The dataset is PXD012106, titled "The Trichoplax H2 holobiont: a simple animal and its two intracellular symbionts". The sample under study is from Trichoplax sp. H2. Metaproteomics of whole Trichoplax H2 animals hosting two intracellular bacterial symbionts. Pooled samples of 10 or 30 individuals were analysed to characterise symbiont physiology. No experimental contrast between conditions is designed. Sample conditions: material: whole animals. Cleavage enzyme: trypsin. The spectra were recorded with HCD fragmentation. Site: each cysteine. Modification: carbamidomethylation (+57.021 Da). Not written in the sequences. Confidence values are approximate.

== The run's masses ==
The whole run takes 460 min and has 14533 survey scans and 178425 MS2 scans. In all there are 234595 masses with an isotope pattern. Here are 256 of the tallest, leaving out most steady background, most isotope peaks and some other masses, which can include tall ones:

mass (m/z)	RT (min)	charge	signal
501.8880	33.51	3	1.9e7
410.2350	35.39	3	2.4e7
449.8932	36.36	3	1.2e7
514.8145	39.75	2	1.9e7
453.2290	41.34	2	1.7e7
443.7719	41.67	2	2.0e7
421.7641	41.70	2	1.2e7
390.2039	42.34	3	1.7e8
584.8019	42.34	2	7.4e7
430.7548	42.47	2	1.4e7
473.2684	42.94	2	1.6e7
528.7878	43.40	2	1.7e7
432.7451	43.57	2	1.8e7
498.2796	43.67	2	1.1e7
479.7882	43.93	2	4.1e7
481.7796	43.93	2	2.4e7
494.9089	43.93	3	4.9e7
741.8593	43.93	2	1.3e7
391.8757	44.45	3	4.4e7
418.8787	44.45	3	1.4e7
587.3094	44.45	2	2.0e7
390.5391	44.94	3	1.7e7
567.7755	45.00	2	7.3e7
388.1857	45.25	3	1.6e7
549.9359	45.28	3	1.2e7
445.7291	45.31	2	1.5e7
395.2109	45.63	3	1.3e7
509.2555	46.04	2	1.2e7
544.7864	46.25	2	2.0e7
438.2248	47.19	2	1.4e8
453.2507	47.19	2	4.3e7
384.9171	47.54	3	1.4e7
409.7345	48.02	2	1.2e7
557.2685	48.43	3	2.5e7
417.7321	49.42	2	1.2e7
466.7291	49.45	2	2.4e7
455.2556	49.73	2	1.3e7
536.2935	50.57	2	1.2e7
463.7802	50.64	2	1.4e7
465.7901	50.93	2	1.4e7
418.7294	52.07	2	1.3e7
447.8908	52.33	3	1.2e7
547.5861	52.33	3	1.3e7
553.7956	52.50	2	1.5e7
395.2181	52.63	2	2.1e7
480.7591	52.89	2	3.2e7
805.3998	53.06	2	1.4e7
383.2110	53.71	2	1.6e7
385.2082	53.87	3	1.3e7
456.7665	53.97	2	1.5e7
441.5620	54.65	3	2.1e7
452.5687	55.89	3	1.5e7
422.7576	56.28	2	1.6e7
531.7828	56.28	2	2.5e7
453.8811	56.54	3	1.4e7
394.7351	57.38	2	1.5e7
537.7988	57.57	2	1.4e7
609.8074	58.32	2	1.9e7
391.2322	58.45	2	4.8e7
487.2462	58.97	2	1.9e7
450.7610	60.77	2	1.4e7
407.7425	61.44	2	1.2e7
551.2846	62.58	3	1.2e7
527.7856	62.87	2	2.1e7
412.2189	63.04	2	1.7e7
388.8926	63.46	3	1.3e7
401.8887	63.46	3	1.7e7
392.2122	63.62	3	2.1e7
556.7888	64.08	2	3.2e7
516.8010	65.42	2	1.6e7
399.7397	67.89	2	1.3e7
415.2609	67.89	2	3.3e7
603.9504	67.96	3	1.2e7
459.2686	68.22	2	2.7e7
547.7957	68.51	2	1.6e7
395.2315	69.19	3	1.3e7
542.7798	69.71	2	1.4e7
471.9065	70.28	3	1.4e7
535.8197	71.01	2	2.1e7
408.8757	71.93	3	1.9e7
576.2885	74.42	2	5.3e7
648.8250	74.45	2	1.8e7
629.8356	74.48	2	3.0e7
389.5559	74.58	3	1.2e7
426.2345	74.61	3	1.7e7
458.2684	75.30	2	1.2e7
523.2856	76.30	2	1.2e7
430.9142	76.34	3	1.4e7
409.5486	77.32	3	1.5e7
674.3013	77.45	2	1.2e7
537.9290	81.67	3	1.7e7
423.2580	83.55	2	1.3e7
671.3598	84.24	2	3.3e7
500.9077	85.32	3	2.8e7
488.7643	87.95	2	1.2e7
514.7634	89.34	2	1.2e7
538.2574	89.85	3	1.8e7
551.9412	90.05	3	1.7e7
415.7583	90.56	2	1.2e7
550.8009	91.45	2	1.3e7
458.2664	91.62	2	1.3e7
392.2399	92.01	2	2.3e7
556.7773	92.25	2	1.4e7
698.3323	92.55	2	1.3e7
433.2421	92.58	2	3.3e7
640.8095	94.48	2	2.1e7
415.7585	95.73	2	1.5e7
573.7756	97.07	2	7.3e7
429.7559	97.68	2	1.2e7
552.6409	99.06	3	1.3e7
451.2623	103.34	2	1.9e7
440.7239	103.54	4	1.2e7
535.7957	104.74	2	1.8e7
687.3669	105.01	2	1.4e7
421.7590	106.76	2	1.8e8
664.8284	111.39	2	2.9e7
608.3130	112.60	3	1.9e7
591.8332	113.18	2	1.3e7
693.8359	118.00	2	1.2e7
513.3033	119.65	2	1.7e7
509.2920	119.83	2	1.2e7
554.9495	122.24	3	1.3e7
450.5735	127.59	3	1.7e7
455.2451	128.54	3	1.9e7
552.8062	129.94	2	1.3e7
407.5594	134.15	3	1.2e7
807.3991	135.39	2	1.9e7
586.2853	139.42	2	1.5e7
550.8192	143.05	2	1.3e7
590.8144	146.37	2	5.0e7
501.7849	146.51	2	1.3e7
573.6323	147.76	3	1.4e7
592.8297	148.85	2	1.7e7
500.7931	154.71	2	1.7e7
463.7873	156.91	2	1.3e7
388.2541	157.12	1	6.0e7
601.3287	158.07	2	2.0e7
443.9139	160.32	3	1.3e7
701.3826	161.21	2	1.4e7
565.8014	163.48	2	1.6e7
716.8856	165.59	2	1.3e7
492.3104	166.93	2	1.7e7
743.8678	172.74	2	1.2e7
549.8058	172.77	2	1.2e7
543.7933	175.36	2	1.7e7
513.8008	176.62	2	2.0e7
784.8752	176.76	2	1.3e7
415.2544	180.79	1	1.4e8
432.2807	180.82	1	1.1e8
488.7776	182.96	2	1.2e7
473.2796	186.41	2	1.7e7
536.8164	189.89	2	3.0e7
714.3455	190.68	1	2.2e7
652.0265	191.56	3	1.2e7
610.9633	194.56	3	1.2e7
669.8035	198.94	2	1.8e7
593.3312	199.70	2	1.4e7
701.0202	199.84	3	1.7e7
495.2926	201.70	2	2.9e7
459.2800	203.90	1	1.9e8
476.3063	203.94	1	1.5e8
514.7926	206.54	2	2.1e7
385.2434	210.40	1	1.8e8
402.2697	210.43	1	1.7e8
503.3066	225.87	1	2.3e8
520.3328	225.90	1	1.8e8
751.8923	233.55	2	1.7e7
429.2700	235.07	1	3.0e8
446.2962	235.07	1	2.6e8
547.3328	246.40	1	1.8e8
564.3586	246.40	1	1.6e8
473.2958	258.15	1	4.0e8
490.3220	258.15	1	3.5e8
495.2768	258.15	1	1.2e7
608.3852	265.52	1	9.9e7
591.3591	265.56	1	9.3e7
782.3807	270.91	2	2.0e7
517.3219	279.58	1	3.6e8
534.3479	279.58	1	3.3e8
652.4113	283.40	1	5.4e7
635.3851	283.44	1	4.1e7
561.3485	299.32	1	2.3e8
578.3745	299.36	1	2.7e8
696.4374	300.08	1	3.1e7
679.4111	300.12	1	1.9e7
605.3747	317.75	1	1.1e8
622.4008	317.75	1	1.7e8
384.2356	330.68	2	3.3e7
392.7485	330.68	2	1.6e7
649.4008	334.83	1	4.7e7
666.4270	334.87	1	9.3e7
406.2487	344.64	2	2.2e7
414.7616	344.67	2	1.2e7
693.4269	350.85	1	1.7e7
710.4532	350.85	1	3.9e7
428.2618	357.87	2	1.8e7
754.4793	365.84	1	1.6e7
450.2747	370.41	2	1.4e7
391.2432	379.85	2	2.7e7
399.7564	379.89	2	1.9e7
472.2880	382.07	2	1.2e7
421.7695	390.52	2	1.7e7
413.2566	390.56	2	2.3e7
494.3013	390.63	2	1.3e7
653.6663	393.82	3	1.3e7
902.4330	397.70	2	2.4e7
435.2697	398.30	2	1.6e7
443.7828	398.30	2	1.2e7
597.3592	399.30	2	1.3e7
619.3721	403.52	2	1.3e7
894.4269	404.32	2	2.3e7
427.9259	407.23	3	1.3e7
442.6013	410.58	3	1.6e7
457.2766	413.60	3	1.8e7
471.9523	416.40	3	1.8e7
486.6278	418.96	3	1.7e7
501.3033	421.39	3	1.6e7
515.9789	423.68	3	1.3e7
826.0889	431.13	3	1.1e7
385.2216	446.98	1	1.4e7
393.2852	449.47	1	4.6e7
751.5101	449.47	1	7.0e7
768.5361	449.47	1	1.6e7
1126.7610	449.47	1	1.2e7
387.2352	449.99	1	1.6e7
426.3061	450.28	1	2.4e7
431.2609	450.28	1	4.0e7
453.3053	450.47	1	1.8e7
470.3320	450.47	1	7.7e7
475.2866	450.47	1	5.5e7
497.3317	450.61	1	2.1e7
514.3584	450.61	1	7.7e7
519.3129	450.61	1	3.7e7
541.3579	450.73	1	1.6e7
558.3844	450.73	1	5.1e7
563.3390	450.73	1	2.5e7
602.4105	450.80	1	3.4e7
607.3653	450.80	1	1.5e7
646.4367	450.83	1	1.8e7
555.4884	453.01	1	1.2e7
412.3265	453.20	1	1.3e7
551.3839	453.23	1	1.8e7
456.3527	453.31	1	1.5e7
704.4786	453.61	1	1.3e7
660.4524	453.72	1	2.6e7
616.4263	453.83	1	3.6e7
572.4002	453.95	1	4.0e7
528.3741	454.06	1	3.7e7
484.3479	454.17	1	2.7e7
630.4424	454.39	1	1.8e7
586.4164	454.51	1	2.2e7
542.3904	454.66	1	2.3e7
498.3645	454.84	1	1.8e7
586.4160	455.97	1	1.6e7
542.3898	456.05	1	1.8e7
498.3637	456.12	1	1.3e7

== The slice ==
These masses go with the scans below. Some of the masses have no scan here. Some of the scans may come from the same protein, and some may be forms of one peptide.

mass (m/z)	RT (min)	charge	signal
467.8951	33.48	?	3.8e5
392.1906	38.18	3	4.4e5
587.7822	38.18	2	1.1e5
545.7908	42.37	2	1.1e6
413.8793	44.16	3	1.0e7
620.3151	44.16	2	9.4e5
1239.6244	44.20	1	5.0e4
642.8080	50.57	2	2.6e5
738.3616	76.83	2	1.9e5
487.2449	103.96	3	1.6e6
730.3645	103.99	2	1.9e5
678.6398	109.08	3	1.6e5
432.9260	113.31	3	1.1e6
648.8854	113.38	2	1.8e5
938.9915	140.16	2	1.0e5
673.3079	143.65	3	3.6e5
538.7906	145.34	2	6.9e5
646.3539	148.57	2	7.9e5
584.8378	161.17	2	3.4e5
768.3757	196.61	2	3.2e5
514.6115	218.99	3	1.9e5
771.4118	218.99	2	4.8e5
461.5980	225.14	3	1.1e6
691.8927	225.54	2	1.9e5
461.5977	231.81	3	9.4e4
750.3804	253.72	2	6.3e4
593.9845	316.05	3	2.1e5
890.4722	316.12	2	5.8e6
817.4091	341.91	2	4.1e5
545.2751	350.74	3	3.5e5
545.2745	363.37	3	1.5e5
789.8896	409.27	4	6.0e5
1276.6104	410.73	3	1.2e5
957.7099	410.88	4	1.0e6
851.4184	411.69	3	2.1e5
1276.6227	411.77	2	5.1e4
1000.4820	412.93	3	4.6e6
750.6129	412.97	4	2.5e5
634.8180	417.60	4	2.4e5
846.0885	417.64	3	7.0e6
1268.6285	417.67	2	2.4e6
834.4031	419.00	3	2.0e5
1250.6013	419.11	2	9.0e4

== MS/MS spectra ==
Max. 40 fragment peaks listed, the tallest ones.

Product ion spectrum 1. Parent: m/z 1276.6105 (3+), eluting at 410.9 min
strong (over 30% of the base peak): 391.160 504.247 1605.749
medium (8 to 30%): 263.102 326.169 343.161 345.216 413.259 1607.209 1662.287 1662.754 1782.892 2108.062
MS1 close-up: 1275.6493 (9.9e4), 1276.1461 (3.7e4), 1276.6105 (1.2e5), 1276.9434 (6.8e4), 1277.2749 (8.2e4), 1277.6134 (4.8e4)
Ions assigned:
| m/z | ion |
|---|---|
| 1605.75 | y29++ |
| 1662.29 | y30++ |
| 263.10 | b2 |
| 391.16 | b3 |
| 504.25 | b4 |
| 343.16 | GDLG internal |
Possible peptides:
* DFQLIGITEDYLSLMDDGGEIRDDLRMPEGDLGK with an M+1 precursor, about even, 60%
Protein: Eukaryotic translation initiation factor 5A (TRIADDRAFT_27257, B3RZU6, Trichoplax adhaerens), if the peptide is right

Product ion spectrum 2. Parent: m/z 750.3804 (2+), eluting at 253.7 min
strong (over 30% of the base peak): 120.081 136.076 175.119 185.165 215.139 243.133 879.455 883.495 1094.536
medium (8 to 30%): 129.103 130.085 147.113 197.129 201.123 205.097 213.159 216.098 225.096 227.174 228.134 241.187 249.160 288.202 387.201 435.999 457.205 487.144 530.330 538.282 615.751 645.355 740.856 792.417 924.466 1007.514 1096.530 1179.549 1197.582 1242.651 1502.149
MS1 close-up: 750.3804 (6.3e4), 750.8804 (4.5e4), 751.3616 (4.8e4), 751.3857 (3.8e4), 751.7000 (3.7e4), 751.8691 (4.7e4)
Ions assigned:
| m/z | ion |
|---|---|
| 175.12 | y1 |
| 288.20 | y2 |
| 530.33 | y4 |
| 645.36 | y5 |
| 792.42 | y6 |
| 879.46 | y7 |
| 1007.51 | y8 |
| 1094.54 | y9 |
| 243.13 | b2 |
| 215.14 | a2 |
| 216.10 | SQ internal |
| 227.17 | LI internal |
| 120.08 | Imm-F |
| 136.08 | Imm-Y |
Possible peptides:
* ELYSQSFDELIR, highly likely, 90%
Protein: Axonemal dynein light chain p33 (TRIADDRAFT_27491, B3S206, Trichoplax adhaerens)

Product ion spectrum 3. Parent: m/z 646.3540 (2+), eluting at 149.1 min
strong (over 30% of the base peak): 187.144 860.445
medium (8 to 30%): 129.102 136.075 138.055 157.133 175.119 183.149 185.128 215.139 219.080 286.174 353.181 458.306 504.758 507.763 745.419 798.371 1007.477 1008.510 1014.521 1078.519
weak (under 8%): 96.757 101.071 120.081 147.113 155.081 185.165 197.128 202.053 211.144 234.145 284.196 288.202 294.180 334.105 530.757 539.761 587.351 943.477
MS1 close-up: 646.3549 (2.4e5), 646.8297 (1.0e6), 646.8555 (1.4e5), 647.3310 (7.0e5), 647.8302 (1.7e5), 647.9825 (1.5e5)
Ions assigned:
| m/z | ion |
|---|---|
| 175.12 | y1 |
| 798.37 | y7 |
| 1008.51 | y9 |
| 504.76 | y9++ |
| 185.13 | b2 |
| 284.20 | b3 |
| 157.13 | a2 |
| 101.07 | Imm-Q |
| 136.08 | Imm-Y |
Possible peptides:
* AIVPIGSQTSYR, highly likely, 90%
Protein: MAM domain-containing protein (TRIADDRAFT_59471, B3S5T7, Trichoplax adhaerens)

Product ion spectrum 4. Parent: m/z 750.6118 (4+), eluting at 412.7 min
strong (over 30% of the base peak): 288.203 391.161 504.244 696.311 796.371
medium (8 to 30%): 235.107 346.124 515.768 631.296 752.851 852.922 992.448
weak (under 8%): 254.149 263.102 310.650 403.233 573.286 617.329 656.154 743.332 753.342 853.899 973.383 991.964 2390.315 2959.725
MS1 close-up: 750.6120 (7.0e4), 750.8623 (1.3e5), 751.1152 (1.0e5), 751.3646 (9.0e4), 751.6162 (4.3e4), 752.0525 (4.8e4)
Ions assigned:
| m/z | ion |
|---|---|
| 288.20 | y2 |
| 403.23 | y3 |
| 515.77 | y9++ |
| 573.29 | y10++ |
| 696.31 | y12++ |
| 752.85 | y13++ |
| 796.37 | y14++ |
| 852.92 | y15++ |
| 991.96 | y17++ |
| 263.10 | b2 |
| 391.16 | b3 |
| 504.24 | b4 |
| 617.33 | b5 |
| 235.11 | a2 |
| 346.12 | TED internal |
Possible peptides:
* DFQLIGITEDYLSLMDDGGEIRDDLR, almost certain, 99%
Protein: Eukaryotic translation initiation factor 5A (TRIADDRAFT_27257, B3RZU6, Trichoplax adhaerens)

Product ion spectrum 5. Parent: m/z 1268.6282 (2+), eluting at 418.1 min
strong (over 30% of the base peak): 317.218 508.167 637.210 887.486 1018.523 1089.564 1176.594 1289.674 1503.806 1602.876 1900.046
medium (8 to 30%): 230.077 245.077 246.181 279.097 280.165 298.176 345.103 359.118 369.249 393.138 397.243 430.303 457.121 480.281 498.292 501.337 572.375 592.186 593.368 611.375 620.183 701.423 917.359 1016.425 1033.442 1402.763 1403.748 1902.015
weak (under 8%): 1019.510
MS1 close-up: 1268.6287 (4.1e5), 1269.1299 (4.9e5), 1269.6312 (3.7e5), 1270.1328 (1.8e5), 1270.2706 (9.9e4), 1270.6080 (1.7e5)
Ions assigned:
| m/z | ion |
|---|---|
| 246.18 | y2 |
| 317.22 | y3 |
| 430.30 | y4 |
| 501.34 | y5 |
| 572.38 | y6 |
| 701.42 | y7 |
| 887.49 | y9 |
| 1018.52 | y10 |
| 1089.56 | y11 |
| 1176.59 | y12 |
| 1289.67 | y13 |
| 1402.76 | y14 |
| 1503.81 | y15 |
| 1602.88 | y16 |
| 1900.05 | y19 |
| 279.10 | b2 |
| 393.14 | b3 |
| 508.17 | b4 |
| 637.21 | b5 |
| 1033.44 | b9 |
| 620.18 | b5-NH3 |
| 917.36 | b8-NH3 |
| 1016.43 | b9-NH3 |
| 230.08 | DN internal |
| 245.08 | DE internal |
| 280.17 | PSL-H2O internal |
| 298.18 | PSL internal |
| 345.10 | DND internal |
| 359.12 | NDE internal |
| 397.24 | PSLV internal |
| 498.29 | PSLVT internal |
| 611.38 | PSLVTI internal |
Possible peptides:
* YDNDEPSLVTILSAMGEEAAIAVK, almost certain, 99%
Protein: Eukaryotic translation initiation factor 5A (TRIADDRAFT_27257, B3RZU6, Trichoplax adhaerens)

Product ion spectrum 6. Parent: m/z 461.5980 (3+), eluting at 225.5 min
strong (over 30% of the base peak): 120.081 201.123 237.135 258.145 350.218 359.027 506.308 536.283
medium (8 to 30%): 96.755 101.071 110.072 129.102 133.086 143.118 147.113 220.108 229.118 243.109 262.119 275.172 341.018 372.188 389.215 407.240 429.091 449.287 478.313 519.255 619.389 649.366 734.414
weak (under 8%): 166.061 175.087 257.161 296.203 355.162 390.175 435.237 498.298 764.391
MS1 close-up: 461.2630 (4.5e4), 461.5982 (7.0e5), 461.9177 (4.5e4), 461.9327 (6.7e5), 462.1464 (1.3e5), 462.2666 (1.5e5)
Ions assigned:
| m/z | ion |
|---|---|
| 147.11 | y1 |
| 275.17 | y2 |
| 389.22 | y3 |
| 536.28 | y4 |
| 649.37 | y5 |
| 764.39 | y6 |
| 237.14 | b2 |
| 350.22 | b3 |
| 449.29 | b4 |
| 506.31 | b5 |
| 619.39 | b6 |
| 734.41 | b7 |
| 129.10 | y1-H2O |
| 257.16 | y2-H2O |
| 258.15 | y2-NH3 |
| 372.19 | y3-NH3 |
| 519.26 | y4-NH3 |
| 478.31 | a5 |
| 201.12 | ID-CO internal |
| 229.12 | ID internal |
| 243.11 | NQ internal |
| 262.12 | FN internal |
| 390.18 | FNQ internal |
| 407.24 | HLVG internal |
| 101.07 | Imm-Q |
| 110.07 | Imm-H |
| 120.08 | Imm-F |
Possible peptides:
* VHLVGIDIFNQK, almost certain, 99%
Protein: Eukaryotic translation initiation factor 5A (TRIADDRAFT_27257, B3RZU6, Trichoplax adhaerens)

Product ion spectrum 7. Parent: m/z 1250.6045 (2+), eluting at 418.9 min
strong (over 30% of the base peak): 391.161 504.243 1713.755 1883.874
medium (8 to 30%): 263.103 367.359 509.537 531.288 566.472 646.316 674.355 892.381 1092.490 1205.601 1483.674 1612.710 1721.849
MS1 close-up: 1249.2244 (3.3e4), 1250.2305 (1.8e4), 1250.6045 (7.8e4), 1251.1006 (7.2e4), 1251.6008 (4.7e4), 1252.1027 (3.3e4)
Compared with scan 4, this peptide measures about 499.22 Da lighter. Recurring here: that scan's b2, b3 and b4.
Ions assigned:
| m/z | ion |
|---|---|
| 531.29 | y5 |
| 646.32 | y6 |
| 892.38 | y8 |
| 1092.49 | y10 |
| 1205.60 | y11 |
| 1483.67 | y13 |
| 1612.71 | y14 |
| 1713.76 | y15 |
| 1883.87 | y17 |
| 263.10 | b2 |
| 391.16 | b3 |
| 504.24 | b4 |
| 674.36 | b6 |
| 1721.85 | b15-H2O |
Possible peptides:
* DFQLIGITEDYLSLMDDGGEIR, almost certain, 99%
Protein: Eukaryotic translation initiation factor 5A (TRIADDRAFT_27257, B3RZU6, Trichoplax adhaerens)

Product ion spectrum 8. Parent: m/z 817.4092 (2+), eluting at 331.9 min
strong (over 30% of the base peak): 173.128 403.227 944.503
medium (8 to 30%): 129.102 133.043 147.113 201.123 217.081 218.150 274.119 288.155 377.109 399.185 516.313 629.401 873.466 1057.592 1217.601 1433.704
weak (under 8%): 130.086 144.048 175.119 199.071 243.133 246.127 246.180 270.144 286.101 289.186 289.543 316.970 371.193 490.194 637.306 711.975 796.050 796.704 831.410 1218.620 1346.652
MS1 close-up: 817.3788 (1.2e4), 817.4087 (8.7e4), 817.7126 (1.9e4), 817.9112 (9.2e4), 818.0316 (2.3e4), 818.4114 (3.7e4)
Ions assigned:
| m/z | ion |
|---|---|
| 147.11 | y1 |
| 218.15 | y2 |
| 289.19 | y3 |
| 403.23 | y4 |
| 516.31 | y5 |
| 629.40 | y6 |
| 873.47 | y8 |
| 944.50 | y9 |
| 1057.59 | y10 |
| 1217.60 | y11 |
| 1346.65 | y12 |
| 1433.70 | y13 |
| 201.12 | b2 |
| 288.16 | b3 |
| 129.10 | y1-H2O |
| 130.09 | y1-NH3 |
| 270.14 | b3-H2O |
| 399.19 | b4-H2O |
| 173.13 | a2 |
| 199.07 | SE-H2O internal |
| 217.08 | SE internal |
| 243.13 | EL internal |
| 246.13 | CL-CO internal |
| 274.12 | CL internal |
| 377.11 | SEC internal |
| 490.19 | ISEC internal |
| 133.04 | Imm-C(cam) |
Possible peptides:
* SISECLADELINAAK, almost certain, 99%
Protein: 40S ribosomal protein S5 (TRIADDRAFT_37197, B3RP38, Trichoplax adhaerens)

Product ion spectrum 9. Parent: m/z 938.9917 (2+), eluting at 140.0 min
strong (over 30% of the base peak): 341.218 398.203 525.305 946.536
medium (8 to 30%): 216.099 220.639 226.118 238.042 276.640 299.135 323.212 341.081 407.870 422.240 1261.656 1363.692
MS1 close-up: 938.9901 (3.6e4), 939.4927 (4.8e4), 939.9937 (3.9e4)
Ions assigned:
| m/z | ion |
|---|---|
| 341.22 | y3 |
| 525.31 | y5 |
| 946.54 | y10 |
| 1261.66 | y14 |
| 226.12 | b3-H2O |
| 398.20 | b5-H2O |
| 216.10 | SGA internal |
| 422.24 | PAGPV internal |
Possible peptides:
* VSGATVTGNGSPAGPVPSPPK, about even, 60%
Protein: Axonemal dynein light chain p33 (TRIADDRAFT_27491, B3S206, Trichoplax adhaerens), if the peptide is right

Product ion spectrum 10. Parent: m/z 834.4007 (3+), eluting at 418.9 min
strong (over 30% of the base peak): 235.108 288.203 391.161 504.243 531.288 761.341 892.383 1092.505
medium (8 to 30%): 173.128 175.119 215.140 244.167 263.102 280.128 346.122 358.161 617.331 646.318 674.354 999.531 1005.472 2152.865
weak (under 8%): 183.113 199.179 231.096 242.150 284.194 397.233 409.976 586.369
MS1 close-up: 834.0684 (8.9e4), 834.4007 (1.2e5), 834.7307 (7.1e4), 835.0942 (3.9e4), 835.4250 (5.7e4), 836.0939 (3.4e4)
Ions assigned:
| m/z | ion |
|---|---|
| 175.12 | y1 |
| 288.20 | y2 |
| 531.29 | y5 |
| 646.32 | y6 |
| 761.34 | y7 |
| 892.38 | y8 |
| 1005.47 | y9 |
| 1092.51 | y10 |
| 263.10 | b2 |
| 391.16 | b3 |
| 504.24 | b4 |
| 617.33 | b5 |
| 674.35 | b6 |
| 235.11 | a2 |
| 215.14 | IT internal |
| 231.10 | TE internal |
| 242.15 | QL internal |
| 284.19 | LIG internal |
| 346.12 | TED internal |
Possible peptides:
* DFQLIGITEDYLSLMDDGGEIR with an M+1 precursor, almost certain, 99%
Protein: Eukaryotic translation initiation factor 5A (TRIADDRAFT_27257, B3RZU6, Trichoplax adhaerens)

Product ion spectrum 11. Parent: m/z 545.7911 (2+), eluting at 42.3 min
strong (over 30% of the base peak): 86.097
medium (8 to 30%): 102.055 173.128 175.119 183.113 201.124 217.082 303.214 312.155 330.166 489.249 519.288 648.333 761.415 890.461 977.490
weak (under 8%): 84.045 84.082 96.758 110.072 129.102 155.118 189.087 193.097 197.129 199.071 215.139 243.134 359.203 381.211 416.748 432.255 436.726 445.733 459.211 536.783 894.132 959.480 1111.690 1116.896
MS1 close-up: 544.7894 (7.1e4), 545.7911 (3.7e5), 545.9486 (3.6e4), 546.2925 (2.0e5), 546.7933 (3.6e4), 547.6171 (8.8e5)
Ions assigned:
| m/z | ion |
|---|---|
| 175.12 | y1 |
| 303.21 | y2 |
| 432.26 | y3 |
| 519.29 | y4 |
| 648.33 | y5 |
| 761.42 | y6 |
| 381.21 | y6++ |
| 890.46 | y7 |
| 445.73 | y7++ |
| 977.49 | y8 |
| 489.25 | y8++ |
| 201.12 | b2 |
| 330.17 | b3 |
| 436.73 | y7-H2O++ |
| 959.48 | y8-H2O |
| 183.11 | b2-H2O |
| 312.16 | b3-H2O |
| 173.13 | a2 |
| 536.78 | precursor-H2O++ |
| 189.09 | SE-CO internal |
| 199.07 | SE-H2O internal |
| 215.14 | EL-CO internal |
| 217.08 | SE internal |
| 243.13 | EL internal |
| 459.21 | SELE internal |
| 84.05 | Imm-E-H2O |
| 84.08 | Imm-K-NH3 |
| 86.10 | Imm-L/I |
| 102.06 | Imm-E |
Possible peptides:
* ISELESEKR, almost certain, 99%
Protein: Axonemal dynein light chain p33 (TRIADDRAFT_27491, B3S206, Trichoplax adhaerens)

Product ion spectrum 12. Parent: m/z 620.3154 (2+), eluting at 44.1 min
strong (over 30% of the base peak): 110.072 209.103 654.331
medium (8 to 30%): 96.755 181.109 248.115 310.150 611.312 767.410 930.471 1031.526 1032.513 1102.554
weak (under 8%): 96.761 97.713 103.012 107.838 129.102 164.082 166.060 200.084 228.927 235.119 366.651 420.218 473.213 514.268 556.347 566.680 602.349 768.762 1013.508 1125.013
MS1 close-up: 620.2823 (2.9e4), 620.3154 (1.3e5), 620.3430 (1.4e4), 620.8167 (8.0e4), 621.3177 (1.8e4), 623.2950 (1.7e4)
Ions assigned:
| m/z | ion |
|---|---|
| 420.22 | y4 |
| 654.33 | y6 |
| 767.41 | y7 |
| 930.47 | y8 |
| 1031.53 | y9 |
| 1102.55 | y10 |
| 209.10 | b2 |
| 310.15 | b3 |
| 473.21 | b4 |
| 1013.51 | y9-H2O |
| 181.11 | a2 |
| 611.31 | precursor-H2O++ |
| 235.12 | PH internal |
| 110.07 | Imm-H |
Possible peptides:
* HATYLPHTSGR, almost certain, 99%
Protein: 40S ribosomal protein S5 (TRIADDRAFT_37197, B3RP38, Trichoplax adhaerens)

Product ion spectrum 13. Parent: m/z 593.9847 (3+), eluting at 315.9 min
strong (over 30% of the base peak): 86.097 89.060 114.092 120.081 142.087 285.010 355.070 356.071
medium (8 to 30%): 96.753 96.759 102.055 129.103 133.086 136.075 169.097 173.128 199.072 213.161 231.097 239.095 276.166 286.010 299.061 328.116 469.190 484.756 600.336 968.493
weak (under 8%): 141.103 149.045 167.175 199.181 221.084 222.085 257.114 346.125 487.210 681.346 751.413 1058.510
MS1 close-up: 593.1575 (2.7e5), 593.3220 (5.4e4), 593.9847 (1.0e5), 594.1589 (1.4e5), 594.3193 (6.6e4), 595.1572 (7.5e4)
Ions assigned:
| m/z | ion |
|---|---|
| 600.34 | y5 |
| 484.76 | y9++ |
| 142.09 | b1 |
| 257.11 | b2 |
| 129.10 | y1-H2O |
| 469.19 | b4-H2O |
| 681.35 | b6-H2O |
| 114.09 | a1 |
| 328.12 | DTE-H2O internal |
| 346.13 | DTE internal |
| 86.10 | Imm-L/I |
| 102.06 | Imm-E |
Possible peptides:
* (+42.01)-VDTEIVLPAAEPQEVK, highly likely, 90%
Protein: 40S ribosomal protein S5 (TRIADDRAFT_37197, B3RP38, Trichoplax adhaerens)

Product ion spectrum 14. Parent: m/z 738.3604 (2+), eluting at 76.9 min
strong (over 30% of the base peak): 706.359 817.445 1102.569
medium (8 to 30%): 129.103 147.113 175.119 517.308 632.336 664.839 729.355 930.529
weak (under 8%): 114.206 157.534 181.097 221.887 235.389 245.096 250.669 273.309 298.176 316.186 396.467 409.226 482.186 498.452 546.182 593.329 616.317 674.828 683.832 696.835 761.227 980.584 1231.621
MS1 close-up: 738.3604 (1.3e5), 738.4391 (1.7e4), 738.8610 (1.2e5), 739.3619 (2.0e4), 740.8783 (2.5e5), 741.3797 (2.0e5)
Ions assigned:
| m/z | ion |
|---|---|
| 175.12 | y1 |
| 517.31 | y4 |
| 632.34 | y5 |
| 817.45 | y7 |
| 409.23 | y7++ |
| 930.53 | y8 |
| 1102.57 | y10 |
| 1231.62 | y11 |
| 616.32 | y11++ |
| 664.84 | y12++ |
| 245.10 | b2 |
| 546.18 | b5 |
| 181.10 | b2-CH4SO |
| 482.19 | b5-CH4SO |
| 706.36 | precursor-CH4SO++ |
| 729.36 | precursor-H2O++ |
Possible peptides:
* M(+15.99)PEGDLGKDIQTR, almost certain, 99%
Protein: Eukaryotic translation initiation factor 5A (TRIADDRAFT_27257, B3RZU6, Trichoplax adhaerens)

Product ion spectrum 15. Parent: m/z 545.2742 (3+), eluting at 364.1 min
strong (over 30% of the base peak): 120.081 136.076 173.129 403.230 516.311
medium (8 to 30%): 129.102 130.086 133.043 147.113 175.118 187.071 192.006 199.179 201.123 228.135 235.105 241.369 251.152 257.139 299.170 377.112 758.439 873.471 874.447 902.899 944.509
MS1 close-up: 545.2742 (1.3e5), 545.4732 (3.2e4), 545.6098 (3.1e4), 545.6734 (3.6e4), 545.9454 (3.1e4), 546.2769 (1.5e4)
Same neutral mass as scan 8, in a different charge state, but 32 min later. Shared peaks include that scan's b2, y1, y4, y5, y8 and y9.
Ions assigned:
| m/z | ion |
|---|---|
| 147.11 | y1 |
| 403.23 | y4 |
| 516.31 | y5 |
| 758.44 | y7 |
| 873.47 | y8 |
| 944.51 | y9 |
| 201.12 | b2 |
| 129.10 | y1-H2O |
| 130.09 | y1-NH3 |
| 173.13 | a2 |
| 187.07 | AD internal |
| 228.14 | IN internal |
| 299.17 | INA internal |
| 377.11 | SEC internal |
| 133.04 | Imm-C(cam) |
Possible peptides:
* SISECLADELINAAK, almost certain, 99%
Protein: 40S ribosomal protein S5 (TRIADDRAFT_37197, B3RP38, Trichoplax adhaerens)

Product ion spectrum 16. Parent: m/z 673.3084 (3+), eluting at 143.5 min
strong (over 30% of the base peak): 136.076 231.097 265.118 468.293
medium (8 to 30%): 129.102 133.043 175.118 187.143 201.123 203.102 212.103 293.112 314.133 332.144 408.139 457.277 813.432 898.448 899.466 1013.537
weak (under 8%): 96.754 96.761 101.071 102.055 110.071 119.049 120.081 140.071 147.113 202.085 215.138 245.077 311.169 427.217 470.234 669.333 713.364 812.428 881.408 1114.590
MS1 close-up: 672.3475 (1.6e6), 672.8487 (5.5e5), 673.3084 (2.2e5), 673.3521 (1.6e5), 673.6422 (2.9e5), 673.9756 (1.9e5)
Ions assigned:
| m/z | ion |
|---|---|
| 147.11 | y1 |
| 457.28 | y4 |
| 669.33 | y12++ |
| 293.11 | b2 |
| 408.14 | b3 |
| 129.10 | y1-H2O |
| 898.45 | y8-NH3 |
| 265.12 | a2 |
| 311.17 | NVP internal |
| 102.06 | Imm-E |
| 110.07 | Imm-H |
| 133.04 | Imm-C(cam) |
| 136.08 | Imm-Y |
Possible peptides:
* YEDICPSTHNMNVPNVK, highly likely, 90%
Protein: Eukaryotic translation initiation factor 5A (TRIADDRAFT_27257, B3RZU6, Trichoplax adhaerens)

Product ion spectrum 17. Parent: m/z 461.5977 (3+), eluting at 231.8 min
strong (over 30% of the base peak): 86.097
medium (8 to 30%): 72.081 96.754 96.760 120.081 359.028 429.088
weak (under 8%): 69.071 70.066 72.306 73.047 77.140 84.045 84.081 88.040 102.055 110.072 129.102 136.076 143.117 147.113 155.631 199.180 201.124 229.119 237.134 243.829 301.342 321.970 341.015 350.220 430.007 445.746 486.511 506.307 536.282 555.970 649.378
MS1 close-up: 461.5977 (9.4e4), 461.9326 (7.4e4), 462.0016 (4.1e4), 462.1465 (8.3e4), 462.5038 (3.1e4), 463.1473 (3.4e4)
The same precursor as scan 6, but 6 min later. Recurring here: scan 6's b2, b3, b5, y1 and y4.
Ions assigned:
| m/z | ion |
|---|---|
| 147.11 | y1 |
| 536.28 | y4 |
| 237.13 | b2 |
| 350.22 | b3 |
| 506.31 | b5 |
| 129.10 | y1-H2O |
| 201.12 | ID-CO internal |
| 229.12 | ID internal |
| 72.08 | Imm-V |
| 84.05 | Imm-Q-NH3 |
| 84.08 | Imm-K-NH3 |
| 86.10 | Imm-L/I |
| 88.04 | Imm-D |
| 110.07 | Imm-H |
| 120.08 | Imm-F |
Possible peptides:
* VHLVGIDIFNQK, almost certain, 99%
Protein: Eukaryotic translation initiation factor 5A (TRIADDRAFT_27257, B3RZU6, Trichoplax adhaerens)

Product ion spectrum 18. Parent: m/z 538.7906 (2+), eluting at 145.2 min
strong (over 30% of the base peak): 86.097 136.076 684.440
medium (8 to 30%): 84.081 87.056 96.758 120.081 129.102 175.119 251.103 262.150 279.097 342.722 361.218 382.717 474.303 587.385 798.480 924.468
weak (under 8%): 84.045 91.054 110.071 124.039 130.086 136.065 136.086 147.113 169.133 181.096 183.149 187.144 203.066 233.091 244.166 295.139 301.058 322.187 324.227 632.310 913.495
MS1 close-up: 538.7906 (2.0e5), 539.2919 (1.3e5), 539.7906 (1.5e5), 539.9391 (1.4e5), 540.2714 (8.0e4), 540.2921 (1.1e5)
Ions assigned:
| m/z | ion |
|---|---|
| 175.12 | y1 |
| 262.15 | y2 |
| 361.22 | y3 |
| 474.30 | y4 |
| 587.39 | y5 |
| 684.44 | y6 |
| 342.72 | y6++ |
| 798.48 | y7 |
| 279.10 | b2 |
| 251.10 | a2 |
| 324.23 | PIL internal |
| 86.10 | Imm-L/I |
| 87.06 | Imm-N |
| 136.08 | Imm-Y |
Possible peptides:
* YDNPILVSR, almost certain, 99%
Protein: Axonemal dynein light chain p33 (TRIADDRAFT_27491, B3S206, Trichoplax adhaerens)

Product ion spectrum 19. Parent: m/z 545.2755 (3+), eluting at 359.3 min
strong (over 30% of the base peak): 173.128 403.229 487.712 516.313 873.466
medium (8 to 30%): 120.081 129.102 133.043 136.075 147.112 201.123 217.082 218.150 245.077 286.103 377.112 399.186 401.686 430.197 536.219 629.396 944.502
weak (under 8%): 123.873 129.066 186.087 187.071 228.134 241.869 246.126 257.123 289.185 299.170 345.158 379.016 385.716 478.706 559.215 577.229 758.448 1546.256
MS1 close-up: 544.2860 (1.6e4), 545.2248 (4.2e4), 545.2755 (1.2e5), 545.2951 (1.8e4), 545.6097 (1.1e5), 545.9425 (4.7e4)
The same neutral mass as scan 8, in a different charge state, but 27 min later. Shared peaks include scan 8's y1, y2, y3, y4, y5, y6, y8 and y9.
Ions assigned:
| m/z | ion |
|---|---|
| 147.11 | y1 |
| 218.15 | y2 |
| 289.19 | y3 |
| 403.23 | y4 |
| 516.31 | y5 |
| 629.40 | y6 |
| 873.47 | y8 |
| 944.50 | y9 |
| 201.12 | b2 |
| 577.23 | b5 |
| 129.10 | y1-H2O |
| 399.19 | b4-H2O |
| 559.22 | b5-H2O |
| 173.13 | a2 |
| 186.09 | NA internal |
| 187.07 | AD internal |
| 217.08 | SE internal |
| 228.13 | IN internal |
| 245.08 | DE internal |
| 257.12 | NAA internal |
| 299.17 | INA internal |
| 345.16 | CLA internal |
| 377.11 | SEC internal |
| 133.04 | Imm-C(cam) |
Possible peptides:
* SISECLADELINAAK, almost certain, 99%
Protein: 40S ribosomal protein S5 (TRIADDRAFT_37197, B3RP38, Trichoplax adhaerens)

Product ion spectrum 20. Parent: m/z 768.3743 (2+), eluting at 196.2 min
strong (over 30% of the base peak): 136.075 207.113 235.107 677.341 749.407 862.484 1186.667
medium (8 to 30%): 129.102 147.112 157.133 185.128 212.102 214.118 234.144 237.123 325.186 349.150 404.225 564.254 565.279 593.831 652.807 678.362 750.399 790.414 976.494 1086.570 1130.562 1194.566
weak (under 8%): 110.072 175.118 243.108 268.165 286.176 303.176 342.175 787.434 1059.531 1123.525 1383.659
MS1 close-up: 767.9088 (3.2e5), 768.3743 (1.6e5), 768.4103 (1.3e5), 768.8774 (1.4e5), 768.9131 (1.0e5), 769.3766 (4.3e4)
Ions assigned:
| m/z | ion |
|---|---|
| 175.12 | y1 |
| 303.18 | y3 |
| 404.23 | y4 |
| 564.25 | y5 |
| 677.34 | y6 |
| 790.41 | y7 |
| 976.49 | y8 |
| 1123.53 | y9 |
| 1194.57 | y10 |
| 214.12 | b2 |
| 342.18 | b3 |
| 1059.53 | y9-CH4SO |
| 652.81 | y11-H2O++ |
Possible peptides:
* VNQAM(+15.99)WLLCTGAR, almost certain, 99%
Protein: 40S ribosomal protein S5 (TRIADDRAFT_37197, B3RP38, Trichoplax adhaerens)

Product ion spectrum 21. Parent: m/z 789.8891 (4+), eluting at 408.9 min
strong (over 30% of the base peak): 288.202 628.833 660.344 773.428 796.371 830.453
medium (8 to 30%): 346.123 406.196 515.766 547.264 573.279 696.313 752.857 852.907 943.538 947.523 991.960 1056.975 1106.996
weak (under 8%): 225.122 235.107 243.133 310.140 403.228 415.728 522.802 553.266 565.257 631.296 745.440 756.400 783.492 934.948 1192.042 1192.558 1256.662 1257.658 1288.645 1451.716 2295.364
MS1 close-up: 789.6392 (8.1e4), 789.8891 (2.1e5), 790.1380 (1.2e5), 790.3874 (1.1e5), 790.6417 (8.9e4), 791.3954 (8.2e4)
Ions assigned:
| m/z | ion |
|---|---|
| 288.20 | y2 |
| 403.23 | y3 |
| 515.77 | y9++ |
| 573.28 | y10++ |
| 696.31 | y12++ |
| 752.86 | y13++ |
| 796.37 | y14++ |
| 852.91 | y15++ |
| 991.96 | y17++ |
| 1107.00 | y19++ |
| 1192.04 | y21++ |
| 547.26 | b4 |
| 660.34 | b5 |
| 773.43 | b6 |
| 830.45 | b7 |
| 415.73 | b7++ |
| 943.54 | b8 |
| 522.80 | b9++ |
| 1288.65 | b11 |
| 1451.72 | b12 |
| 756.40 | b6-NH3 |
| 225.12 | EI-H2O internal |
| 243.13 | EI internal |
| 346.12 | TED internal |
Possible peptides:
* RDFQLIGITEDYLSLMDDGGEIRDDLR with an M+1 precursor, almost certain, 99%
Protein: Eukaryotic translation initiation factor 5A (TRIADDRAFT_27257, B3RZU6, Trichoplax adhaerens)

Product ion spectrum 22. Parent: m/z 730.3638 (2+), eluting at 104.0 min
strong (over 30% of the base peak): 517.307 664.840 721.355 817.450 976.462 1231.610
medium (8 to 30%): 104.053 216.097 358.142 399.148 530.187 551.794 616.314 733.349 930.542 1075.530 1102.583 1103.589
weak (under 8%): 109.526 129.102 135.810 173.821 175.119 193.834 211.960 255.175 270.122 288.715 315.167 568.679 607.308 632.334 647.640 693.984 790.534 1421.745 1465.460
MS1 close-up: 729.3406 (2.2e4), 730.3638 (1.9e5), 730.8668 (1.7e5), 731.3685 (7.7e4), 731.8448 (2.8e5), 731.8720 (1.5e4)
Compared with scan 14, the neutral mass is about 15.99 Da lighter. The peaks in common include that scan's y4, y5, y7, y8, y10, y11, y11++ and y12++. Moved by the same mass: scan 14's b5 to 530.19.
Ions assigned:
| m/z | ion |
|---|---|
| 175.12 | y1 |
| 517.31 | y4 |
| 632.33 | y5 |
| 817.45 | y7 |
| 930.54 | y8 |
| 1102.58 | y10 |
| 551.79 | y10++ |
| 1231.61 | y11 |
| 616.31 | y11++ |
| 664.84 | y12++ |
| 358.14 | b3 |
| 530.19 | b5 |
| 607.31 | y11-H2O++ |
| 721.36 | precursor-H2O++ |
| 399.15 | PEGD internal |
| 104.05 | Imm-M |
| 1103.59 | y10 isotope |
Possible peptides:
* MPEGDLGKDIQTR, almost certain, 99%
Protein: Eukaryotic translation initiation factor 5A (TRIADDRAFT_27257, B3RZU6, Trichoplax adhaerens)

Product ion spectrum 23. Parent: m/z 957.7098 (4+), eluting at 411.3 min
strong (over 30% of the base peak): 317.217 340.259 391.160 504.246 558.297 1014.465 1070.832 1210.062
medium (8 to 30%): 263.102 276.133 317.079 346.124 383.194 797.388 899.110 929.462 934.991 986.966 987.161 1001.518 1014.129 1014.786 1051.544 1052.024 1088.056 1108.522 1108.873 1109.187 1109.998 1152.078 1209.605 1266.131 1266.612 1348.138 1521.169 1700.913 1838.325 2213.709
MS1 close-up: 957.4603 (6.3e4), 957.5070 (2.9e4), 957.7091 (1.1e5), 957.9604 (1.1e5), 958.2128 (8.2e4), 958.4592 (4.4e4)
Ions assigned:
| m/z | ion |
|---|---|
| 317.22 | y3 |
| 558.30 | y10++ |
| 929.46 | y17++ |
| 986.97 | y18++ |
| 1110.00 | y20++ |
| 1210.06 | y22++ |
| 1266.61 | y23++ |
| 1348.14 | y24++ |
| 1014.13 | y27+++ |
| 1070.83 | y29+++ |
| 1108.52 | y30+++ |
| 263.10 | b2 |
| 391.16 | b3 |
| 504.25 | b4 |
| 276.13 | FQ internal |
| 346.12 | TED internal |
| 1014.47 | y27+++ isotope |
Possible peptides:
* DFQLIGITEDYLSLMDDGGEIRDDLRMPEGDLGK with an M+1 precursor, highly likely, 90%
Protein: Eukaryotic translation initiation factor 5A (TRIADDRAFT_27257, B3RZU6, Trichoplax adhaerens)

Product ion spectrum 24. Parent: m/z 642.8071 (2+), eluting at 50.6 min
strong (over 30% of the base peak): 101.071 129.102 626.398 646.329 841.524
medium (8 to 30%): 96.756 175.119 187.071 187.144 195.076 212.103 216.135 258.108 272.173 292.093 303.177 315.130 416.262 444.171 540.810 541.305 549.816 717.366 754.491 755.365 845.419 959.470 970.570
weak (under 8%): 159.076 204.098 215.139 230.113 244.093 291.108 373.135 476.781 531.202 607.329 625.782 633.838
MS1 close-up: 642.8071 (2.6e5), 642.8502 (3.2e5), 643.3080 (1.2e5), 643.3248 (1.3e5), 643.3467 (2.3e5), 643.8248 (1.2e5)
Ions assigned:
| m/z | ion |
|---|---|
| 175.12 | y1 |
| 272.17 | y2 |
| 646.33 | y5 |
| 717.37 | y6 |
| 845.42 | y7 |
| 959.47 | y8 |
| 212.10 | b2 |
| 195.08 | b2-NH3 |
| 101.07 | Imm-Q |
Possible peptides:
* NPNNQAPYNPR, almost certain, 99%
Protein: Uncharacterized protein (TRIADDRAFT_62096, B3SCU1, Trichoplax adhaerens)
Looks chimeric with: ADQESKPILQR/2 at m/z 642.85, with b2 187.07, y2 303.18, b3 315.13, y3 416.26, b4 444.17, b5 531.20, y5 626.40, y6 754.49, y7 841.52, y8 970.57

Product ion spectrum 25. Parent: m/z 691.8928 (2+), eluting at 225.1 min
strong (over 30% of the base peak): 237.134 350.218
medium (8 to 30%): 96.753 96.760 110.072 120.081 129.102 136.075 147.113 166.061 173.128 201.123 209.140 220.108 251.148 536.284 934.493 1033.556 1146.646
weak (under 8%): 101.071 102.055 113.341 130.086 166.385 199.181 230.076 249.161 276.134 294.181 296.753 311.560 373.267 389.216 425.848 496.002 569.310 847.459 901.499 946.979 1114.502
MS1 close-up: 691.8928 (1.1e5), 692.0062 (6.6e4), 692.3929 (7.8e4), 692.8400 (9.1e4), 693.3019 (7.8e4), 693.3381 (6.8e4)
Same neutral mass as scan 17, in a different charge state, but 7 min earlier. Recurring here: that scan's b2, b3, y1 and y4.
Ions assigned:
| m/z | ion |
|---|---|
| 147.11 | y1 |
| 389.22 | y3 |
| 536.28 | y4 |
| 934.49 | y8 |
| 1033.56 | y9 |
| 1146.65 | y10 |
| 237.13 | b2 |
| 350.22 | b3 |
| 129.10 | y1-H2O |
| 130.09 | y1-NH3 |
| 209.14 | a2 |
| 251.15 | HL internal |
| 101.07 | Imm-Q |
| 110.07 | Imm-H |
| 120.08 | Imm-F |
Possible peptides:
* VHLVGIDIFNQK, almost certain, 99%
Protein: Eukaryotic translation initiation factor 5A (TRIADDRAFT_27257, B3RZU6, Trichoplax adhaerens)

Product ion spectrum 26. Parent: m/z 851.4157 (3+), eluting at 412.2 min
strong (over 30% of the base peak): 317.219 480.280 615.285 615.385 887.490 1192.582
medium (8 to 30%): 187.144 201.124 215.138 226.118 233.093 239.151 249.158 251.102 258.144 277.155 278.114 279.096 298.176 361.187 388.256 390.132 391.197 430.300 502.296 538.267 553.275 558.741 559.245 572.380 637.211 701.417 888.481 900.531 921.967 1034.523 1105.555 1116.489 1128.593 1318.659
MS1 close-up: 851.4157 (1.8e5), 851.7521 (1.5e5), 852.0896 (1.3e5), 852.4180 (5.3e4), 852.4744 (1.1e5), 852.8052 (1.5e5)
Compared with scan 5, the neutral mass is about 15.98 Da heavier. Recurring here: that scan's b2, b5, y3, y4, y6, y7 and y9. Moved by the same mass: that scan's y10 to 1034.52, y11 to 1105.56, y12 to 1192.58.
Ions assigned:
| m/z | ion |
|---|---|
| 317.22 | y3 |
| 430.30 | y4 |
| 572.38 | y6 |
| 701.42 | y7 |
| 887.49 | y9 |
| 1034.52 | y10 |
| 1105.56 | y11 |
| 553.28 | y11++ |
| 1192.58 | y12 |
| 279.10 | b2 |
| 637.21 | b5 |
| 1128.59 | y22-H2O++ |
| 1116.49 | b10-H2O |
| 251.10 | a2 |
| 187.14 | TI-CO internal |
| 201.12 | SL internal |
| 215.14 | TI internal |
| 298.18 | PSL internal |
Possible peptides:
* YDNDEPSLVTILSAM(+15.99)GEEAAIAVK, highly likely, 90%
Protein: Eukaryotic translation initiation factor 5A (TRIADDRAFT_27257, B3RZU6, Trichoplax adhaerens)

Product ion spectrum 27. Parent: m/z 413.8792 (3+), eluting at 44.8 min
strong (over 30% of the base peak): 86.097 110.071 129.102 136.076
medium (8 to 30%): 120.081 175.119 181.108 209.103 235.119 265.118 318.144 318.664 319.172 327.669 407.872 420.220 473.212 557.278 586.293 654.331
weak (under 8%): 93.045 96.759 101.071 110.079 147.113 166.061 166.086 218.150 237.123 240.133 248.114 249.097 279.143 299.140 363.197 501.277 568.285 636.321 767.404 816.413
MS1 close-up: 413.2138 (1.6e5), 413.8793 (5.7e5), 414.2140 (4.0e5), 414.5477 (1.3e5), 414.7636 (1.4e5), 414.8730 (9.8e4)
The same neutral mass as scan 12, at another charge. The peaks in common include that scan's b2, b4, y4 and y6.
Ions assigned:
| m/z | ion |
|---|---|
| 175.12 | y1 |
| 319.17 | y3 |
| 420.22 | y4 |
| 557.28 | y5 |
| 279.14 | y5++ |
| 654.33 | y6 |
| 327.67 | y6++ |
| 209.10 | b2 |
| 473.21 | b4 |
| 586.29 | b5 |
| 636.32 | y6-H2O |
| 318.66 | y6-H2O++ |
| 568.29 | b5-H2O |
| 181.11 | a2 |
| 407.87 | precursor-H2O+++ |
| 235.12 | PH internal |
| 237.12 | TY-CO internal |
| 265.12 | TY internal |
| 86.10 | Imm-L/I |
| 110.07 | Imm-H |
| 136.08 | Imm-Y |
Possible peptides:
* HATYLPHTSGR, almost certain, 99%
Protein: 40S ribosomal protein S5 (TRIADDRAFT_37197, B3RP38, Trichoplax adhaerens)

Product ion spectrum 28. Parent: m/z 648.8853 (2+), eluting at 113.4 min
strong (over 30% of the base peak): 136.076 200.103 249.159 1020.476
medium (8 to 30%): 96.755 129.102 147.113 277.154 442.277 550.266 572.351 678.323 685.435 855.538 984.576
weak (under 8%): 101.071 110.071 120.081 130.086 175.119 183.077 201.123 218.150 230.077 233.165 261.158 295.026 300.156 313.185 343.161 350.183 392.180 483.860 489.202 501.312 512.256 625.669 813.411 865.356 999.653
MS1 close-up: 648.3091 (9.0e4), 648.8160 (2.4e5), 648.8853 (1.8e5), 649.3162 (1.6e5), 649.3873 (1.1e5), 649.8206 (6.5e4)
Ions assigned:
| m/z | ion |
|---|---|
| 147.11 | y1 |
| 501.31 | y4 |
| 572.35 | y5 |
| 685.44 | y6 |
| 855.54 | y8 |
| 984.58 | y9 |
| 200.10 | b2 |
| 313.19 | b3 |
| 129.10 | y1-H2O |
| 130.09 | y1-NH3 |
| 183.08 | b2-NH3 |
| 300.16 | LEG internal |
| 101.07 | Imm-Q |
Possible peptides:
* AQLEGIIAPTRK, almost certain, 99%
Protein: Axonemal dynein light chain p33 (TRIADDRAFT_27491, B3S206, Trichoplax adhaerens)
Looks chimeric with: YIDNLQSNMAK/2 at m/z 648.82, with y2 218.15, b2 277.15, b3 392.18, y5 550.27, y6 678.32, y9 1020.48

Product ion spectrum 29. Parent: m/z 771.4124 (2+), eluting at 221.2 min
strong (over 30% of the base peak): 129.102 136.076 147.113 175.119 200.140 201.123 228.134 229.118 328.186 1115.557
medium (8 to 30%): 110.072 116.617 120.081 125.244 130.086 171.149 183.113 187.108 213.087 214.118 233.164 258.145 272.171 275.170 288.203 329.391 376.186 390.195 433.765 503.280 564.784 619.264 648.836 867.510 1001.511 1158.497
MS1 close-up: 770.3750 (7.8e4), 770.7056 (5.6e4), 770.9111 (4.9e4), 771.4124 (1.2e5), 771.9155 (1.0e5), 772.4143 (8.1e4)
Ions assigned:
| m/z | ion |
|---|---|
| 147.11 | y1 |
| 275.17 | y2 |
| 390.20 | y3 |
| 503.28 | y4 |
| 1001.51 | y8 |
| 1115.56 | y9 |
| 229.12 | b2 |
| 328.19 | b3 |
| 129.10 | y1-H2O |
| 130.09 | y1-NH3 |
| 258.15 | y2-NH3 |
| 648.84 | y11-NH3++ |
| 201.12 | a2 |
| 200.14 | NL-CO internal |
| 214.12 | VN internal |
| 228.13 | NL internal |
Possible peptides:
* LDVVNLQEQLDQK, almost certain, 99%
Protein: Axonemal dynein light chain p33 (TRIADDRAFT_27491, B3S206, Trichoplax adhaerens)

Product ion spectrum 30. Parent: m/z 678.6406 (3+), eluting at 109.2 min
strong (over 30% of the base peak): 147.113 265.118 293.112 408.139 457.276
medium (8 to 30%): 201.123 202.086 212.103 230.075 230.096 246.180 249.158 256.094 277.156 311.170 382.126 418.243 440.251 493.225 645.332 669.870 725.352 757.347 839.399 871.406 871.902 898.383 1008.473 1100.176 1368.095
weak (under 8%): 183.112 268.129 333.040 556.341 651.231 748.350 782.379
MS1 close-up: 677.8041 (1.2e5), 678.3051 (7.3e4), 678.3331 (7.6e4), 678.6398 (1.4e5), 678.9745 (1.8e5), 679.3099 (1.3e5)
Against scan 16, this peptide measures about 16.00 Da heavier. The peaks in common include scan 16's b2, b3, y1 and y4.
Ions assigned:
| m/z | ion |
|---|---|
| 147.11 | y1 |
| 246.18 | y2 |
| 457.28 | y4 |
| 556.34 | y5 |
| 757.35 | y13++ |
| 871.41 | y15++ |
| 293.11 | b2 |
| 408.14 | b3 |
| 440.25 | y4-NH3 |
| 725.35 | y13-CH4SO++ |
| 839.40 | y15-CH4SO++ |
| 265.12 | a2 |
| 212.10 | PN internal |
| 311.17 | NVP internal |
| 871.90 | y15++ isotope |
Possible peptides:
* YEDICPSTHNM(+15.99)NVPNVK, highly likely, 90%
Protein: Eukaryotic translation initiation factor 5A (TRIADDRAFT_27257, B3RZU6, Trichoplax adhaerens)

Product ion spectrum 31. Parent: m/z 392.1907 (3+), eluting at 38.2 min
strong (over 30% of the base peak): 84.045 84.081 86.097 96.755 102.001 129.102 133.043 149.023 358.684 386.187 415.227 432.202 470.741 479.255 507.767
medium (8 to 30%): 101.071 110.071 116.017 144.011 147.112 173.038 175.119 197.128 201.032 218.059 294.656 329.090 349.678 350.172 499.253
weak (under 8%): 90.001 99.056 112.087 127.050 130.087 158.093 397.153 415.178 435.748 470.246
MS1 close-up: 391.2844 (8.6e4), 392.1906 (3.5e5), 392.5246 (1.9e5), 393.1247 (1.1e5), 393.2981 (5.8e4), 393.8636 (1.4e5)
Ions assigned:
| m/z | ion |
|---|---|
| 175.12 | y1 |
| 432.20 | y3 |
| 294.66 | y4++ |
| 358.68 | y5++ |
| 415.23 | y6++ |
| 479.26 | y7++ |
| 507.77 | y8++ |
| 218.06 | b2 |
| 158.09 | y1-NH3 |
| 415.18 | y3-NH3 |
| 350.17 | y5-NH3++ |
| 470.74 | y7-NH3++ |
| 499.25 | y8-NH3++ |
| 329.09 | b3-NH3 |
| 133.04 | a1 |
| 386.19 | precursor-H2O+++ |
| 84.05 | Imm-Q-NH3 |
| 86.10 | Imm-L/I |
| 101.07 | Imm-Q |
| 112.09 | Imm-R-NH3 |
Possible peptides:
* CGQLQRPCR, almost certain, 99%
Protein: MAM domain-containing protein (TRIADDRAFT_59471, B3S5T7, Trichoplax adhaerens)

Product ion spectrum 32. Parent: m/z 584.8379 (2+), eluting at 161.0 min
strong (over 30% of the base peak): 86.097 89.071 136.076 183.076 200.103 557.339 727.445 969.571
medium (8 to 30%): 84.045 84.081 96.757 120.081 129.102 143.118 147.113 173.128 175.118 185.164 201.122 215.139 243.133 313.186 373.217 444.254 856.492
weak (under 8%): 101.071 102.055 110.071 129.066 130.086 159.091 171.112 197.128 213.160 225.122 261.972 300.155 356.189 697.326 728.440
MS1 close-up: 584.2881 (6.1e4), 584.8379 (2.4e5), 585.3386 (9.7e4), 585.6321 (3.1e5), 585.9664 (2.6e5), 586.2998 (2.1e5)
Against scan 28, this peptide measures about 128.09 Da lighter. Recurring here: that scan's b2 and b3. Moved by the same mass: that scan's y4 to 373.22 (y3 here), y5 to 444.25 (y4 here), y6 to 557.34 (y5 here), y8 to 727.45 (y7 here), y9 to 856.49 (y8 here).
Ions assigned:
| m/z | ion |
|---|---|
| 175.12 | y1 |
| 373.22 | y3 |
| 444.25 | y4 |
| 557.34 | y5 |
| 727.45 | y7 |
| 856.49 | y8 |
| 969.57 | y9 |
| 200.10 | b2 |
| 313.19 | b3 |
| 356.19 | y3-NH3 |
| 183.08 | b2-NH3 |
| 143.12 | GI-CO internal |
| 171.11 | GI internal |
| 215.14 | LE-CO internal |
| 225.12 | LE-H2O internal |
| 243.13 | LE internal |
| 300.16 | LEG internal |
| 84.05 | Imm-E-H2O |
| 86.10 | Imm-L/I |
| 101.07 | Imm-Q |
| 102.06 | Imm-E |
Possible peptides:
* AQLEGIIAPTR, almost certain, 99%
Protein: Axonemal dynein light chain p33 (TRIADDRAFT_27491, B3S206, Trichoplax adhaerens)

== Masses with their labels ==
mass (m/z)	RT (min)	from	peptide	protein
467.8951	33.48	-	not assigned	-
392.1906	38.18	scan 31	CGQLQRPCR	MAM domain-containing protein (B3S5T7)
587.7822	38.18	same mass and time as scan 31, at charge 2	CGQLQRPCR	MAM domain-containing protein (B3S5T7)
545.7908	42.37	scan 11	ISELESEKR	Axonemal dynein light chain p33 (B3S206)
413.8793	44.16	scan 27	HATYLPHTSGR	40S ribosomal protein S5 (B3RP38)
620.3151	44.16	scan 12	HATYLPHTSGR	40S ribosomal protein S5 (B3RP38)
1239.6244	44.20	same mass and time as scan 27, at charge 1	HATYLPHTSGR	40S ribosomal protein S5 (B3RP38)
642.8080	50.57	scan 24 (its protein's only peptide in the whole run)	NPNNQAPYNPR	Uncharacterized protein (B3SCU1) (rests on one peptide)
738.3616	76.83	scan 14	M(+15.99)PEGDLGKDIQTR	Eukaryotic translation initiation factor 5A (B3RZU6)
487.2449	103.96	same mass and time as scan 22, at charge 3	MPEGDLGKDIQTR	Eukaryotic translation initiation factor 5A (B3RZU6)
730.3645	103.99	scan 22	MPEGDLGKDIQTR	Eukaryotic translation initiation factor 5A (B3RZU6)
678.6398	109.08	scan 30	YEDICPSTHNM(+15.99)NVPNVK	Eukaryotic translation initiation factor 5A (B3RZU6)
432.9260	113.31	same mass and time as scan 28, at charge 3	AQLEGIIAPTRK	Axonemal dynein light chain p33 (B3S206)
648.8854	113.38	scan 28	AQLEGIIAPTRK	Axonemal dynein light chain p33 (B3S206)
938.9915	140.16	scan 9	VSGATVTGNGSPAGPVPSPPK (uncertain)	Axonemal dynein light chain p33 (B3S206), if the peptide is right
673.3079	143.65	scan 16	YEDICPSTHNMNVPNVK	Eukaryotic translation initiation factor 5A (B3RZU6)
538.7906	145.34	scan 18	YDNPILVSR	Axonemal dynein light chain p33 (B3S206)
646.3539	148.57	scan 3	AIVPIGSQTSYR	MAM domain-containing protein (B3S5T7)
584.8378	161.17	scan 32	AQLEGIIAPTR	Axonemal dynein light chain p33 (B3S206)
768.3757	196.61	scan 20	VNQAM(+15.99)WLLCTGAR	40S ribosomal protein S5 (B3RP38)
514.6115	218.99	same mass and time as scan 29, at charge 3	LDVVNLQEQLDQK	Axonemal dynein light chain p33 (B3S206)
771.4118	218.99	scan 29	LDVVNLQEQLDQK	Axonemal dynein light chain p33 (B3S206)
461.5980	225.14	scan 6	VHLVGIDIFNQK	Eukaryotic translation initiation factor 5A (B3RZU6)
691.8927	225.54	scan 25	VHLVGIDIFNQK	Eukaryotic translation initiation factor 5A (B3RZU6)
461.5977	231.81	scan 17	VHLVGIDIFNQK	Eukaryotic translation initiation factor 5A (B3RZU6)
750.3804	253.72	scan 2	ELYSQSFDELIR	Axonemal dynein light chain p33 (B3S206)
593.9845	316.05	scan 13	(+42.01)-VDTEIVLPAAEPQEVK	40S ribosomal protein S5 (B3RP38)
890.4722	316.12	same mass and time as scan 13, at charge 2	(+42.01)-VDTEIVLPAAEPQEVK	40S ribosomal protein S5 (B3RP38)
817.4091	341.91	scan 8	SISECLADELINAAK	40S ribosomal protein S5 (B3RP38)
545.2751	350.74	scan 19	SISECLADELINAAK	40S ribosomal protein S5 (B3RP38)
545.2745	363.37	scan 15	SISECLADELINAAK	40S ribosomal protein S5 (B3RP38)
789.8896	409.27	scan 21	RDFQLIGITEDYLSLMDDGGEIRDDLR with an M+1 precursor	Eukaryotic translation initiation factor 5A (B3RZU6)
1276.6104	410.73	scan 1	DFQLIGITEDYLSLMDDGGEIRDDLRMPEGDLGK with an M+1 precursor (uncertain)	Eukaryotic translation initiation factor 5A (B3RZU6), if the peptide is right
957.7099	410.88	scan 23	DFQLIGITEDYLSLMDDGGEIRDDLRMPEGDLGK with an M+1 precursor	Eukaryotic translation initiation factor 5A (B3RZU6)
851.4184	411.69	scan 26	YDNDEPSLVTILSAM(+15.99)GEEAAIAVK	Eukaryotic translation initiation factor 5A (B3RZU6)
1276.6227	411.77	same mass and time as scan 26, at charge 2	YDNDEPSLVTILSAM(+15.99)GEEAAIAVK	Eukaryotic translation initiation factor 5A (B3RZU6)
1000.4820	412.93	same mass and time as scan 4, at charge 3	DFQLIGITEDYLSLMDDGGEIRDDLR	Eukaryotic translation initiation factor 5A (B3RZU6)
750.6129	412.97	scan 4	DFQLIGITEDYLSLMDDGGEIRDDLR	Eukaryotic translation initiation factor 5A (B3RZU6)
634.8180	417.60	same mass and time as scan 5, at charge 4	YDNDEPSLVTILSAMGEEAAIAVK	Eukaryotic translation initiation factor 5A (B3RZU6)
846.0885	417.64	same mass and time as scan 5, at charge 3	YDNDEPSLVTILSAMGEEAAIAVK	Eukaryotic translation initiation factor 5A (B3RZU6)
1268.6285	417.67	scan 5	YDNDEPSLVTILSAMGEEAAIAVK	Eukaryotic translation initiation factor 5A (B3RZU6)
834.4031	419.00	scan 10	DFQLIGITEDYLSLMDDGGEIR with an M+1 precursor	Eukaryotic translation initiation factor 5A (B3RZU6)
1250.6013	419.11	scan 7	DFQLIGITEDYLSLMDDGGEIR	Eukaryotic translation initiation factor 5A (B3RZU6)

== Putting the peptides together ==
- Scans 2, 11, 18, 28, 29 and 32: 6 peptides of Axonemal dynein light chain p33 (TRIADDRAFT_27491, B3S206, Trichoplax adhaerens). These scans cover residues 11-19, 95-107, 124-135, 191-199 and 246-257 of its 257 residues. Scan 9 may belong here too.
- Scans 3 and 31: 2 peptides of MAM domain-containing protein (TRIADDRAFT_59471, B3S5T7, Trichoplax adhaerens). These scans cover residues 133-144 and 225-233 of its 388 residues.
- Scans 4, 5, 6, 7, 10, 14, 16, 17, 21, 22, 23, 25, 26 and 30: 8 peptides of Eukaryotic translation initiation factor 5A (TRIADDRAFT_27257, B3RZU6, Trichoplax adhaerens). These scans cover residues 55-66, 68-84 and 86-149 of its 153 residues. Scan 1 may belong here too.
- Scans 8, 12, 13, 15, 19, 20 and 27: 4 peptides of 40S ribosomal protein S5 (TRIADDRAFT_37197, B3RP38, Trichoplax adhaerens). These scans cover residues 2-17, 44-54, 146-158 and 167-181 of its 203 residues.